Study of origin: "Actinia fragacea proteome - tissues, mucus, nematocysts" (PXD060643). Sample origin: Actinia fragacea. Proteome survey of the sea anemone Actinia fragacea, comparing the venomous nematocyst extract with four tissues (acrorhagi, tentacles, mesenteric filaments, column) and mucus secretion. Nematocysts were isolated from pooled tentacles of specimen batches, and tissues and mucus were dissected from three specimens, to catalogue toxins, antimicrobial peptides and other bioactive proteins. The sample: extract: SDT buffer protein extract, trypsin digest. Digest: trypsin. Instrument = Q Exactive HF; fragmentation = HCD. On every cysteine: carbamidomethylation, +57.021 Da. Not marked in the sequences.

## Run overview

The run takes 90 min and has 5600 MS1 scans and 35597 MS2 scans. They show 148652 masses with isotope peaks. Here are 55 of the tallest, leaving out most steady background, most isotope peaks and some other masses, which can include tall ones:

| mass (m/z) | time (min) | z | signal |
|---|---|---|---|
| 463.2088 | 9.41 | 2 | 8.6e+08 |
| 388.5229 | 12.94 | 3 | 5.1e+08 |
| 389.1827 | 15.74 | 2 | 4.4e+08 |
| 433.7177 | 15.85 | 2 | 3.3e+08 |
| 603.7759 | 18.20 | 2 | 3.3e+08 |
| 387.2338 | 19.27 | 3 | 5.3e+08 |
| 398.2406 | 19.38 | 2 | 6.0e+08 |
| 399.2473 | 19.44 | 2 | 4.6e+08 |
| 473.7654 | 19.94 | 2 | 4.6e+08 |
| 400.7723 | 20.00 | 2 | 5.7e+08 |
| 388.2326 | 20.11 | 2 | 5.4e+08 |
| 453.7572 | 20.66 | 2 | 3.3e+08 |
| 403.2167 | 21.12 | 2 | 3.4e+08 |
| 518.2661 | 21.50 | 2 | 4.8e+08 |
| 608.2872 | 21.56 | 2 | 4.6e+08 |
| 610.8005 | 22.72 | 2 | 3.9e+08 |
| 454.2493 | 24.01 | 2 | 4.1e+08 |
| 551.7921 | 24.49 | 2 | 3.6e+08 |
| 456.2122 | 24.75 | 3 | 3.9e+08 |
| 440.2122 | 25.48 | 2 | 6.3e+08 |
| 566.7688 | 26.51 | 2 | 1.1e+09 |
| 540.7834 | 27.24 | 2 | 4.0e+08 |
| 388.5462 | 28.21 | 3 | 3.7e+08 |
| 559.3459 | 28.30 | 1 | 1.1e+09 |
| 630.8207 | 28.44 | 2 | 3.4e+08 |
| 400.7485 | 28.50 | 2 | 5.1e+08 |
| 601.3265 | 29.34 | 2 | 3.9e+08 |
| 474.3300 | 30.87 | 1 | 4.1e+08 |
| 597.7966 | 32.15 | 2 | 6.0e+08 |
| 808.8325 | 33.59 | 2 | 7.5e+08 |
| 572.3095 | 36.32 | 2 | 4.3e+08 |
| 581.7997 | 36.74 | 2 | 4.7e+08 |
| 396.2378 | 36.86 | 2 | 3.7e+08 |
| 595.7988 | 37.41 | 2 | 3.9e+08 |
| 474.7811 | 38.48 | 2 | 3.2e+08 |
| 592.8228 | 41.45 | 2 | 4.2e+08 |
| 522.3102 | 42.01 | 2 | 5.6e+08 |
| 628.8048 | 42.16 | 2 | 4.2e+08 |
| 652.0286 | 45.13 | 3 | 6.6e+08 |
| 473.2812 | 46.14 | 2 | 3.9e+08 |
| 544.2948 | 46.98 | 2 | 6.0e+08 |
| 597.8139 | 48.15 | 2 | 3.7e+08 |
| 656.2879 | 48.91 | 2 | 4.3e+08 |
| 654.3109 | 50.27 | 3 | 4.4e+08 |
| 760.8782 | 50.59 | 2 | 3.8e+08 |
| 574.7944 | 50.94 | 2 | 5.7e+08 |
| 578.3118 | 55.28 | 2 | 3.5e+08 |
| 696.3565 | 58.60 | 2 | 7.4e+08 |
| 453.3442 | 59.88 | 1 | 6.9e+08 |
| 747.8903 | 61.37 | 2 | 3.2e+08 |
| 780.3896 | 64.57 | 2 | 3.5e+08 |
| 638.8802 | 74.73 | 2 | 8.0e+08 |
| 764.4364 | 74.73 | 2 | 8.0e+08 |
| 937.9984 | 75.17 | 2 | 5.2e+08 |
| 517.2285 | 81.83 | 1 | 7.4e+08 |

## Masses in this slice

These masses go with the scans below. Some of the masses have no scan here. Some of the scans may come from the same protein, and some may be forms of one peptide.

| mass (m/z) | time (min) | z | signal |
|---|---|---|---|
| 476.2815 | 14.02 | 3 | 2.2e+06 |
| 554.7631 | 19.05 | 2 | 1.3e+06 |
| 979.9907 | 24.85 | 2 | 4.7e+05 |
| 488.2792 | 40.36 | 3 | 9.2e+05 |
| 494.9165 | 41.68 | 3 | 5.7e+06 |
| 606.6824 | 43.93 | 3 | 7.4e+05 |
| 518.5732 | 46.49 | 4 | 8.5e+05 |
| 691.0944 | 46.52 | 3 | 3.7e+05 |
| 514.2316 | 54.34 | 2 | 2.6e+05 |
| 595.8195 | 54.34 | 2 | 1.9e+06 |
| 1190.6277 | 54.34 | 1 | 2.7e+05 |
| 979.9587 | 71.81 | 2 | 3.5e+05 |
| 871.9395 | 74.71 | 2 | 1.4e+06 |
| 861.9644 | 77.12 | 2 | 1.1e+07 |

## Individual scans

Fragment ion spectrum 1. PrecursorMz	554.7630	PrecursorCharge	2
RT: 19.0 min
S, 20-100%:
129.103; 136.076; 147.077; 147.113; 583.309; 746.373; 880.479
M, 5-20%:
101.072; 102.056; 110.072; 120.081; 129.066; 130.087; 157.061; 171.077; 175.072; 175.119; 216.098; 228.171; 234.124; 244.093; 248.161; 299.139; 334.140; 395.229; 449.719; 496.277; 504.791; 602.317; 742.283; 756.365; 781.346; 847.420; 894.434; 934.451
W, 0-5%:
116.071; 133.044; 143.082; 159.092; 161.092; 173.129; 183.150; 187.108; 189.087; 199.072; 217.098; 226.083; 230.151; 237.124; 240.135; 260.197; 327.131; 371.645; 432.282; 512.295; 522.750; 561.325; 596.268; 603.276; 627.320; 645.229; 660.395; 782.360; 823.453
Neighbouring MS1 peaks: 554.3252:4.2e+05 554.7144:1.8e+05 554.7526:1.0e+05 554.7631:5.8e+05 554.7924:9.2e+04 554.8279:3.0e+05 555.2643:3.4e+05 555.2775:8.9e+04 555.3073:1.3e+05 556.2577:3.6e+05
Annotation: 147.113 -> y1 +K | 248.161 -> y2 +T | 395.229 -> y3 +F | 496.277 -> y4 +T | 583.309 -> y5 +S | 746.373 -> y6 +Y | 847.420 -> y7 +T | 934.451 -> y8 +S | 175.072 -> b2 +SS | 129.103 -> y1-H2O | 130.087 -> y1-NH3 | 230.151 -> y2-H2O | 157.061 -> b2-H2O | 244.093 -> b3-H2O | 147.077 -> a2 | 120.081 -> imm. F | 136.076 -> imm. Y
First choice: SSSTYSTFTK
Posterior probability: 99%
Could also be: n/a
Source protein: Endothelin-converting enzyme 1-like (LOC116296076, A0A6P8I553, Actinia tenebrosa)
Likely co-fragmented peptide: VKGYVETALK, charge 2, m/z 554.33; its peaks: 228.171 -> b2 | 260.197 -> y2 | 432.282 -> y4 | 561.325 -> y5 | 660.395 -> y6 | 823.453 -> y7 | 880.479 -> y8

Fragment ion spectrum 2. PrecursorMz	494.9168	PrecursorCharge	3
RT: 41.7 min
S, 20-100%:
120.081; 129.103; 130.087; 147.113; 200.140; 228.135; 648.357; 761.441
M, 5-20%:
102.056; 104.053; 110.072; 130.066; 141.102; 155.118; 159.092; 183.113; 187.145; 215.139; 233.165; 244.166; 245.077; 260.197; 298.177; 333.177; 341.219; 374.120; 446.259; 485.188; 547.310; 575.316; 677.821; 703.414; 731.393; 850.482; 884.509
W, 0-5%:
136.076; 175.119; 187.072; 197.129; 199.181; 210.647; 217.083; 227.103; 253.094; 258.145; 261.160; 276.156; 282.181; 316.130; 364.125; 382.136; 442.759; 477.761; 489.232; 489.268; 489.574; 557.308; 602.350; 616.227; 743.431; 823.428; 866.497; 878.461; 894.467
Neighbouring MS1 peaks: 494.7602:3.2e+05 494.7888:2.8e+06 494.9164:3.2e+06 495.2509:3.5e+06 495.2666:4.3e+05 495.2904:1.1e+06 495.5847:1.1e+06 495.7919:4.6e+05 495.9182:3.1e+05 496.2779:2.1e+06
Annotation: 147.113 -> y1 +K | 260.197 -> y2 +L | 575.316 -> y4 +EW | 703.414 -> y5 +K | 850.482 -> y6 +F | 677.821 -> y10++ | 129.103 -> y1-H2O | 130.087 -> y1-NH3 | 557.308 -> y4-H2O | 227.103 -> b2-NH3 | 485.188 -> b4-NH3 | 616.227 -> b5-NH3 | 374.120 -> int(DEE) | 102.056 -> imm. E | 104.053 -> imm. M | 120.081 -> imm. F | 159.092 -> imm. W
First choice: KDEEMFKEWLK
Posterior probability: 99%
Could also be: n/a
Source protein: Barrier-to-autointegration factor-like protein (LOC116294882, A0A6P8HSL3, Actinia tenebrosa)
Likely co-fragmented peptide: NLLTTLGEK, charge 2, m/z 494.79; its peaks: 228.135 -> b2 | 276.156 -> y2 | 333.177 -> y3 | 341.219 -> b3 | 446.259 -> y4 | 547.310 -> y5 | 648.357 -> y6 | 761.441 -> y7

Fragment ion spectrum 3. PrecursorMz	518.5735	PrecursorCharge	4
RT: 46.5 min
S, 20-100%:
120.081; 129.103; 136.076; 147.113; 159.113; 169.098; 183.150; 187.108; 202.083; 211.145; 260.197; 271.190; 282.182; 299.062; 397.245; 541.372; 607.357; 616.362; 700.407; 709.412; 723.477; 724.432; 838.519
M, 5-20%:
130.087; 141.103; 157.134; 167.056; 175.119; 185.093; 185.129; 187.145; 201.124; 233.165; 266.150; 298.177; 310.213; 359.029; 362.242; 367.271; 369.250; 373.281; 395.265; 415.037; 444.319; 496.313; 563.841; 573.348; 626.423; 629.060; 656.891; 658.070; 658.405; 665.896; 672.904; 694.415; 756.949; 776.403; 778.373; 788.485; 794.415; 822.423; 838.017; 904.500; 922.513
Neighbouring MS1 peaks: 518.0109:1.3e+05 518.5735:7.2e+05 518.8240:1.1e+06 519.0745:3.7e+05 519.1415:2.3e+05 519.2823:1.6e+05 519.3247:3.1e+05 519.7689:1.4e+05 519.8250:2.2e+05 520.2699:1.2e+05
Annotation: 147.113 -> y1 +K | 260.197 -> y2 +L | 373.281 -> y3 +I | 187.145 -> y3++ | 444.319 -> y4 +A | 541.372 -> y5 +P | 271.190 -> y5++ | 724.432 -> y14++ | 788.485 -> y15++ +K | 838.017 -> y16++ +V | 629.060 -> y18+++ +PL | 658.070 -> y19+++ +S | 187.108 -> b2 +VS | 397.245 -> b4 +PL | 496.313 -> b5 +V | 665.896 -> b13++ | 709.412 -> b14++ +S | 129.103 -> y1-H2O | 130.087 -> y1-NH3 | 723.477 -> y7-H2O | 362.242 -> y7-H2O++ | 169.098 -> b2-H2O | 266.150 -> b3-H2O | 656.891 -> b13-H2O++ | 700.407 -> b14-H2O++ | 756.949 -> b15-H2O++ | 159.113 -> a2 | 369.250 -> a4 | 157.134 -> int(AI-CO) | 183.150 -> int(PL-CO) | 185.093 -> int(SP) | 185.129 -> int(AI) | 201.124 -> int(SI) | 211.145 -> int(PL) | 282.182 -> int(IPA) | 298.177 -> int(SPL) | 310.213 -> int(PLV) | 395.265 -> int(IPAI) | 658.405 -> y19+++ isotope | 838.519 -> y16++ isotope
First choice: VSPLVKPRPPSATSIPAILK
Posterior probability: 99%
Could also be: n/a
Source protein: Pre-mRNA-processing factor 19 (LOC116308026, A0A6P8JCD1, Actinia tenebrosa)

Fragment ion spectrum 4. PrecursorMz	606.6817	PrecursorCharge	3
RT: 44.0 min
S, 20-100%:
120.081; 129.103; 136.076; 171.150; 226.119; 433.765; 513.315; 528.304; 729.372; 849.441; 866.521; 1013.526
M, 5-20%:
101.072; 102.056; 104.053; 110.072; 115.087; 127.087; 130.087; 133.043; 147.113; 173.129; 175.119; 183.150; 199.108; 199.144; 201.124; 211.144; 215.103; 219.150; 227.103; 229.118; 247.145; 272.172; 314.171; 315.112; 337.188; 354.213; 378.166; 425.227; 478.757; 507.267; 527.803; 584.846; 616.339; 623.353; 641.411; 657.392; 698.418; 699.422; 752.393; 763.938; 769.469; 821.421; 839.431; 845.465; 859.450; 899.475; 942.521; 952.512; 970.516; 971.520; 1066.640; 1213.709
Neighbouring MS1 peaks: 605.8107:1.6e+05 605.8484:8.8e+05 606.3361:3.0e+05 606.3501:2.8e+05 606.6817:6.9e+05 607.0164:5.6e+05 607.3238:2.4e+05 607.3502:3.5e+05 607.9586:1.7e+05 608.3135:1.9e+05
Annotation: 175.119 -> y1 +R | 513.315 -> y5 | 641.411 -> y6 +K | 769.469 -> y7 +Q | 866.521 -> y8 +P | 433.765 -> y8++ | 1066.640 -> y10 +SL | 1213.709 -> y11 +F | 763.938 -> y14++ +DVV | 845.465 -> y15++ +Y | 752.393 -> b6 | 839.431 -> b7 +S | 952.512 -> b8 +L | 821.421 -> b7-H2O | 314.171 -> int(DVV) | 354.213 -> int(PQK) | 378.166 -> int(YDV) | 101.072 -> imm. Q | 120.081 -> imm. F | 136.076 -> imm. Y
First choice: KYDVVFSLPQKPGLAR
Posterior probability: 99%
Could also be: n/a
Source protein: Aminopeptidase NAALADL1 (LOC116299362, A0A6P8I5P1, Actinia tenebrosa)

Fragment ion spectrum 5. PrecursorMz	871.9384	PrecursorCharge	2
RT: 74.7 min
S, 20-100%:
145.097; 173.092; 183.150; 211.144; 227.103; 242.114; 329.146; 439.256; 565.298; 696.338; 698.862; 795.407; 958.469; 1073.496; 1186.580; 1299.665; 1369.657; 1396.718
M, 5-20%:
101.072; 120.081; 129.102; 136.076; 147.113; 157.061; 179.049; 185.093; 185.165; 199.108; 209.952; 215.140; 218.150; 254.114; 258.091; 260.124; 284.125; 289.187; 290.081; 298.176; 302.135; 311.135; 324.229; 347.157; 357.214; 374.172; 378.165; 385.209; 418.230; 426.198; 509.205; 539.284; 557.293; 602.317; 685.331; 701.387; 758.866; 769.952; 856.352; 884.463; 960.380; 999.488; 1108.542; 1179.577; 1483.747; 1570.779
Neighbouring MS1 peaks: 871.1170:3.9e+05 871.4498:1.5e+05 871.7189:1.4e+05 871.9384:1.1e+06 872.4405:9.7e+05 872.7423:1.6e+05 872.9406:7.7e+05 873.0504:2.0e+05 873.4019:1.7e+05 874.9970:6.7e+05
Annotation: 147.113 -> y1 +K | 218.150 -> y2 +A | 289.187 -> y3 +A | 418.230 -> y4 +E | 565.298 -> y5 +F | 696.338 -> y6 +M | 795.407 -> y7 +V | 958.469 -> y8 +Y | 1073.496 -> y9 +D | 1186.580 -> y10 +I | 1299.665 -> y11 +L | 1396.718 -> y12 +P | 698.862 -> y12++ | 1483.747 -> y13 +S | 1570.779 -> y14 +S | 173.092 -> b2 +TA | 260.124 -> b3 +S | 347.157 -> b4 +S | 557.293 -> b6 +PL | 129.102 -> y1-H2O | 242.114 -> b3-H2O | 329.146 -> b4-H2O | 426.198 -> b5-H2O | 539.284 -> b6-H2O | 145.097 -> a2 | 183.150 -> int(PL-CO) | 185.093 -> int(SP) | 211.144 -> int(PL) | 298.176 -> int(SPL) | 324.229 -> int(PLI) | 378.165 -> int(DYV) | 385.209 -> int(SSPL) | 439.256 -> int(PLID) | 509.205 -> int(DYVM) | 602.317 -> int(PLIDY) | 701.387 -> int(PLIDYV) | 120.081 -> imm. F | 136.076 -> imm. Y
First choice: TASSPLIDYVMFEAAK
Posterior probability: 99%
Could also be: n/a
Source protein: Aminopeptidase NAALADL1 (LOC116299362, A0A6P8I5P1, Actinia tenebrosa)

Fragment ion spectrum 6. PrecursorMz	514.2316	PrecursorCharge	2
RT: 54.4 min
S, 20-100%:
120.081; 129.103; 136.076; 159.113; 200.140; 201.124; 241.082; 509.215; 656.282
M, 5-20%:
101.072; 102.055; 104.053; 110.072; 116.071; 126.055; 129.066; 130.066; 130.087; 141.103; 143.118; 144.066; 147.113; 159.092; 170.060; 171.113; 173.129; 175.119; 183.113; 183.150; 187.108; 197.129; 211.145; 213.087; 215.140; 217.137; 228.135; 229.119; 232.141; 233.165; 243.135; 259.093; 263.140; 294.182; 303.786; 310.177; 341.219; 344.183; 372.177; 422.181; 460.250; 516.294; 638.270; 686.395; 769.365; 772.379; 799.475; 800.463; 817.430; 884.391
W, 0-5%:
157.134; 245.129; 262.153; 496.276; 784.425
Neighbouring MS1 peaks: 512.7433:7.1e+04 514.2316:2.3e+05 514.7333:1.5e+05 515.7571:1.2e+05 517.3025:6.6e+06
Annotation: 175.119 -> y1 +R | 262.153 -> y2 +S | 422.181 -> y3 +C | 509.215 -> y4 +S | 656.282 -> y5 +F | 769.365 -> y6 +L | 884.391 -> y7 +D | 144.066 -> b1 +[+42.0106]-T | 259.093 -> b2 +D | 372.177 -> b3 +L | 638.270 -> y5-H2O | 241.082 -> b2-H2O | 116.071 -> a1 | 344.183 -> a3 | 201.124 -> int(DL-CO) | 229.119 -> int(DL) | 120.081 -> imm. F
First choice: [+42.0106]-TDLFSCSR
Posterior probability: 99%
Could also be: n/a
Source protein: Calcium/calmodulin-dependent protein kinase type IV (LOC116306039, A0A6P8IWZ9, Actinia tenebrosa)

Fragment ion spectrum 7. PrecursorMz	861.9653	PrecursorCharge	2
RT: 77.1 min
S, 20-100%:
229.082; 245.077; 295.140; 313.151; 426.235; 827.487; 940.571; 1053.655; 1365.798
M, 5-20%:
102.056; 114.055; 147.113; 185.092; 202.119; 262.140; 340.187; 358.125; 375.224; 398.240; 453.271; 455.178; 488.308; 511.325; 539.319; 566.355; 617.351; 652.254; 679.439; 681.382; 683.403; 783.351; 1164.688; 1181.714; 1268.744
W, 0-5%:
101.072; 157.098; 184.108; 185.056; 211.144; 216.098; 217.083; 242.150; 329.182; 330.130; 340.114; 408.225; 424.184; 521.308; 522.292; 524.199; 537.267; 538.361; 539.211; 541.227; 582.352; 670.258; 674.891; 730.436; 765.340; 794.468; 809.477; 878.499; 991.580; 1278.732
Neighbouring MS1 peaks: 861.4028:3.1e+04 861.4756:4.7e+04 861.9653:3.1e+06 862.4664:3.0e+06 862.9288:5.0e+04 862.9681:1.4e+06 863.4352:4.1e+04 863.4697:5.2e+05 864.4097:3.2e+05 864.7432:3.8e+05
Annotation: 147.113 -> y1 +K | 262.140 -> y2 +D | 375.224 -> y3 +I | 488.308 -> y4 +L | 617.351 -> y5 +E | 730.436 -> y6 +L | 827.487 -> y7 +P | 940.571 -> y8 +L | 1053.655 -> y9 +L | 1181.714 -> y10 +Q | 1268.744 -> y11 +S | 1365.798 -> y12 +P | 683.403 -> y12++ | 114.055 -> b1 +[+42.0106]-A | 229.082 -> b2 +D | 358.125 -> b3 +E | 455.178 -> b4 +P | 783.351 -> b7 +SQL | 809.477 -> y7-H2O | 1164.688 -> y10-NH3 | 582.352 -> y10-H2O++ | 674.891 -> y12-NH3++ | 340.114 -> b3-H2O | 524.199 -> b5-H2O | 652.254 -> b6-H2O | 765.340 -> b7-H2O | 330.130 -> a3 | 157.098 -> int(PS-CO) | 185.092 -> int(PS) | 211.144 -> int(LP) | 216.098 -> int(SQ) | 217.083 -> int(DE-CO) | 242.150 -> int(QL) | 245.077 -> int(DE) | 295.140 -> int(PSQ-H2O) | 313.151 -> int(PSQ) | 329.182 -> int(SQL) | 340.187 -> int(PLE) | 426.235 -> int(PSQL) | 453.271 -> int(LPLE) | 539.319 -> int(PSQLL) | 566.355 -> int(PLELI) | 681.382 -> int(PLELID) | 101.072 -> imm. Q | 102.056 -> imm. E
First choice: [+42.0106]-ADEPSQLLPLELIDK
Posterior probability: 99%
Could also be: n/a
Source protein: U6 snRNA-associated Sm-like protein LSm5 (LOC116305989, A0A6P8J2I2, Actinia tenebrosa)

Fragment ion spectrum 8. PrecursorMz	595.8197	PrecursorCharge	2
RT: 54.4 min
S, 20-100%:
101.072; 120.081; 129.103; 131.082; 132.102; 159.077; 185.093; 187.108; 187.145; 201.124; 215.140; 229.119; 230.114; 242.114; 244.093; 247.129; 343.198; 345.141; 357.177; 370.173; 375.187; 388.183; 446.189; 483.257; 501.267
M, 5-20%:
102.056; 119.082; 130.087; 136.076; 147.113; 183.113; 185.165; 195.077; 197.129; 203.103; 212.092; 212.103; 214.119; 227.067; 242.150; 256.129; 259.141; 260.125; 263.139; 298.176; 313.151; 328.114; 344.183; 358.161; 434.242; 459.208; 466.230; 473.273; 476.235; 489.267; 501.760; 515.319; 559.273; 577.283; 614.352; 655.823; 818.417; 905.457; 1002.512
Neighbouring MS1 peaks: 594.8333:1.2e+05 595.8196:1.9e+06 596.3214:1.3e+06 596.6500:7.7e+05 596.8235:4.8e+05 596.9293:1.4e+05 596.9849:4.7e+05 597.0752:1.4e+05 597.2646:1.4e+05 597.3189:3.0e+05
Annotation: 132.102 -> y1 +I | 247.129 -> y2 +D | 375.187 -> y3 +Q | 476.235 -> y4 +T | 577.283 -> y5 +T | 159.077 -> b2 +SA | 260.125 -> b3 +T | 388.183 -> b4 +Q | 501.267 -> b5 +I | 614.352 -> b6 +L | 229.119 -> y2-H2O | 357.177 -> y3-H2O | 358.161 -> y3-NH3 | 459.208 -> y4-NH3 | 559.273 -> y5-H2O | 242.114 -> b3-H2O | 370.173 -> b4-H2O | 483.257 -> b5-H2O | 131.082 -> a2 | 473.273 -> a5 | 343.198 -> int(TQI) | 345.141 -> int(TQD) | 446.189 -> int(TTQD) | 101.072 -> imm. Q
First choice: SATQILTTQDI
Posterior probability: 99%
Could also be: n/a
Source protein: Aminopeptidase NAALADL1 (LOC116299362, A0A6P8I5P1, Actinia tenebrosa)

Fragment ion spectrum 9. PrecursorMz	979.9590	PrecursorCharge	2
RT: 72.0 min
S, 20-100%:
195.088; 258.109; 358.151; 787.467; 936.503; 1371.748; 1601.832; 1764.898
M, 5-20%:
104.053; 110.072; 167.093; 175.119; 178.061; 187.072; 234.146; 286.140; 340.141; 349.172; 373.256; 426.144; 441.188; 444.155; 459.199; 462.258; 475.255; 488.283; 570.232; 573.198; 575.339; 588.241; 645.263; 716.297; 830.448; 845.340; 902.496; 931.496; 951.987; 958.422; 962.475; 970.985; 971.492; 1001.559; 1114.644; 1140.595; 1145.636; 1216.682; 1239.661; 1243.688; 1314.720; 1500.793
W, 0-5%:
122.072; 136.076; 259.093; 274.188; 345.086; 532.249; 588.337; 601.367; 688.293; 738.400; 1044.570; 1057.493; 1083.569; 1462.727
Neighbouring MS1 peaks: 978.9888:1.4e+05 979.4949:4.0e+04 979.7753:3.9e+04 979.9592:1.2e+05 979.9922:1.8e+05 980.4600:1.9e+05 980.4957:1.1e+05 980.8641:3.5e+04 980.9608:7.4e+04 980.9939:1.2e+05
Annotation: 234.146 -> y2 +SK | 349.172 -> y3 +D | 462.258 -> y4 +I | 575.339 -> y5 +L | 738.400 -> y6 +Y | 936.503 -> y8 +PT | 1083.569 -> y9 +F | 1140.595 -> y10 +G | 1239.661 -> y11 +V | 187.072 -> b2 +AD | 258.109 -> b3 +A | 573.198 -> b6-H2O | 104.053 -> imm. M | 136.076 -> imm. Y
First choice: ADAMSDEVGFPTYLIDSK
Posterior probability: 99%
Could also be: n/a
Source protein: Endothelin-converting enzyme 1-like (LOC116296076, A0A6P8I553, Actinia tenebrosa)
Likely co-fragmented peptide: GHYTEGAELVDSVLDVVR, charge 2, m/z 980.00; its peaks: 175.119 -> y1 | 195.088 -> b2 | 274.188 -> y2 | 358.151 -> b3 | 373.256 -> y3 | 459.199 -> b4 | 488.283 -> y4 | 588.241 -> b5 | 601.367 -> y5 | 645.263 -> b6 | 716.297 -> b7 | 787.467 -> y7 | 845.340 -> b8 | 902.496 -> y8 | 958.422 -> b9 | 1001.559 -> y9 | 1057.493 -> b10 | 1114.644 -> y10 | 1243.688 -> y11 | 1314.720 -> y12 | 1371.748 -> y13 | 1500.793 -> y14 | 1601.832 -> y15 | 1764.898 -> y16

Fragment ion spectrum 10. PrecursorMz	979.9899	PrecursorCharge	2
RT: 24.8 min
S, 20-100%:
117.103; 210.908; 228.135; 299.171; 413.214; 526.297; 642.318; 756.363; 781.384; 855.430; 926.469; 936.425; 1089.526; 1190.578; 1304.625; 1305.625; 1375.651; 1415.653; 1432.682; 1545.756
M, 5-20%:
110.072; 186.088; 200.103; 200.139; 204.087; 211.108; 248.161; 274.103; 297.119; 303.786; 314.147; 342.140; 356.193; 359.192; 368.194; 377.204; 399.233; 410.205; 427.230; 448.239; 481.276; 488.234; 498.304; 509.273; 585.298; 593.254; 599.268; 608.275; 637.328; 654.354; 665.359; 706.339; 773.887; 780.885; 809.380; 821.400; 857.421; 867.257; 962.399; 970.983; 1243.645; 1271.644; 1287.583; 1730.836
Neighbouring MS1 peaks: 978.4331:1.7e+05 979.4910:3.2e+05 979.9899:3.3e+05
Annotation: 248.161 -> y2 +TK | 377.204 -> y3 +E | 448.239 -> y4 +A | 585.298 -> y5 +H | 642.318 -> y6 +G | 756.363 -> y7 +N | 855.430 -> y8 +V | 926.469 -> y9 +A | 1089.526 -> y10 +Y | 1190.578 -> y11 +T | 1304.625 -> y12 +N | 1375.651 -> y13 +A | 1432.682 -> y14 +G | 1545.756 -> y15 +L | 1730.836 -> y17 +AN | 228.135 -> b2 +VQ | 299.171 -> b3 +A | 413.214 -> b4 +N | 526.297 -> b5 +L | 654.354 -> b7 +GA | 359.192 -> y3-H2O | 1287.583 -> y12-NH3 | 1415.653 -> y14-NH3 | 821.400 -> y16-H2O++ | 857.421 -> y17-NH3++ | 211.108 -> b2-NH3 | 509.273 -> b5-NH3 | 637.328 -> b7-NH3 | 200.139 -> a2 | 498.304 -> a5 | 970.983 -> prec-NH3++ | 186.088 -> int(AN) | 200.103 -> int(QA) | 314.147 -> int(QAN) | 356.193 -> int(ANLG) | 427.230 -> int(QANL) | 110.072 -> imm. H | 1305.625 -> y12 isotope
First choice: VQANLGANTYAVNGHAETK via the M+1 peak
Posterior probability: 99%
Could also be: n/a
Source protein: Transcription factor BTF3 (LOC116303855, A0A6P8ISQ4, Actinia tenebrosa)

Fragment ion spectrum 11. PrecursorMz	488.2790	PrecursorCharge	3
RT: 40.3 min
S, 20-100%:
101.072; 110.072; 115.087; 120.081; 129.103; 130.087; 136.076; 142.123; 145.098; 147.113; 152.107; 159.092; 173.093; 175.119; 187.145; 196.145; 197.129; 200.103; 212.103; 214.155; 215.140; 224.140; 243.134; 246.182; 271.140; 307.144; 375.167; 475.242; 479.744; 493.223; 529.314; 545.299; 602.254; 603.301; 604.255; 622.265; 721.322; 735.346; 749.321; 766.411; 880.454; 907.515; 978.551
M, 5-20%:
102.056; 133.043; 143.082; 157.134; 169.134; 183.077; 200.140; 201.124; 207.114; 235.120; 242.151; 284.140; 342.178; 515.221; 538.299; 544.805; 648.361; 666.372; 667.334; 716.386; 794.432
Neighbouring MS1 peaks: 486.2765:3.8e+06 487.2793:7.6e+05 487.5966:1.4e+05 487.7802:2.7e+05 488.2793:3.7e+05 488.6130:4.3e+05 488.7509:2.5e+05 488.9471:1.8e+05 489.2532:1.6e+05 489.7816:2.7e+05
Annotation: 147.113 -> y1 +K | 246.182 -> y2 +V | 529.314 -> y4 +PW | 666.372 -> y5 +H | 794.432 -> y6 +Q | 907.515 -> y7 +L | 978.551 -> y8 +A | 215.140 -> b2 +LT | 129.103 -> y1-H2O | 130.087 -> y1-NH3 | 545.299 -> y9-NH3++ | 197.129 -> b2-H2O | 538.299 -> b6-H2O | 187.145 -> a2 | 271.140 -> int(AAQ) | 342.178 -> int(AAQA) | 101.072 -> imm. Q | 110.072 -> imm. H | 159.092 -> imm. W
First choice: LTAAQALQHPWVK
Posterior probability: 99%
Could also be: n/a
Source protein: Calcium/calmodulin-dependent protein kinase type IV (LOC116306039, A0A6P8IWZ9, Actinia tenebrosa)

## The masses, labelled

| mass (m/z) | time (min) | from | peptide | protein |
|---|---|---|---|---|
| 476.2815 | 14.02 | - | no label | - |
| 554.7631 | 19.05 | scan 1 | SSSTYSTFTK | Endothelin-converting enzyme 1-like (A0A6P8I553) |
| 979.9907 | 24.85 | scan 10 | VQANLGANTYAVNGHAETK via the M+1 peak | Transcription factor BTF3 (A0A6P8ISQ4) |
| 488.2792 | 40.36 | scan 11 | LTAAQALQHPWVK | Calcium/calmodulin-dependent protein kinase type IV (A0A6P8IWZ9) |
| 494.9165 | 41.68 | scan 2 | KDEEMFKEWLK | Barrier-to-autointegration factor-like protein (A0A6P8HSL3) |
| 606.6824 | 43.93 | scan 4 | KYDVVFSLPQKPGLAR | Aminopeptidase NAALADL1 (A0A6P8I5P1) |
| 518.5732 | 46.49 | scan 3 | VSPLVKPRPPSATSIPAILK | Pre-mRNA-processing factor 19 (A0A6P8JCD1) |
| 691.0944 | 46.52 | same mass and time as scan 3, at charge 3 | VSPLVKPRPPSATSIPAILK | Pre-mRNA-processing factor 19 (A0A6P8JCD1) |
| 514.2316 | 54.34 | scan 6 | [+42.0106]-TDLFSCSR | Calcium/calmodulin-dependent protein kinase type IV (A0A6P8IWZ9) |
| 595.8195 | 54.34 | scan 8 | SATQILTTQDI | Aminopeptidase NAALADL1 (A0A6P8I5P1) |
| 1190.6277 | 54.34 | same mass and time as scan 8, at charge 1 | SATQILTTQDI | Aminopeptidase NAALADL1 (A0A6P8I5P1) |
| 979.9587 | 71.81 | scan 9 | ADAMSDEVGFPTYLIDSK | Endothelin-converting enzyme 1-like (A0A6P8I553) |
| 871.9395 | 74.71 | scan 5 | TASSPLIDYVMFEAAK | Aminopeptidase NAALADL1 (A0A6P8I5P1) |
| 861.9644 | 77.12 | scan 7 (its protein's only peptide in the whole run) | [+42.0106]-ADEPSQLLPLELIDK | U6 snRNA-associated Sm-like protein LSm5 (A0A6P8J2I2) (rests on one peptide) |

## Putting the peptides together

- Scans 1 and 9: 2 peptides of Endothelin-converting enzyme 1-like (LOC116296076, A0A6P8I553, Actinia tenebrosa). These scans cover residues 134-143 and 491-508 of its 778 residues.
- Scans 4, 5 and 8: 3 peptides of Aminopeptidase NAALADL1 (LOC116299362, A0A6P8I5P1, Actinia tenebrosa). These scans cover residues 134-149, 478-493 and 748-758 of its 758 residues.
- Scans 6 and 11: 2 peptides of Calcium/calmodulin-dependent protein kinase type IV (LOC116306039, A0A6P8IWZ9, Actinia tenebrosa). These scans cover residues 2-9 and 260-272 of its 320 residues.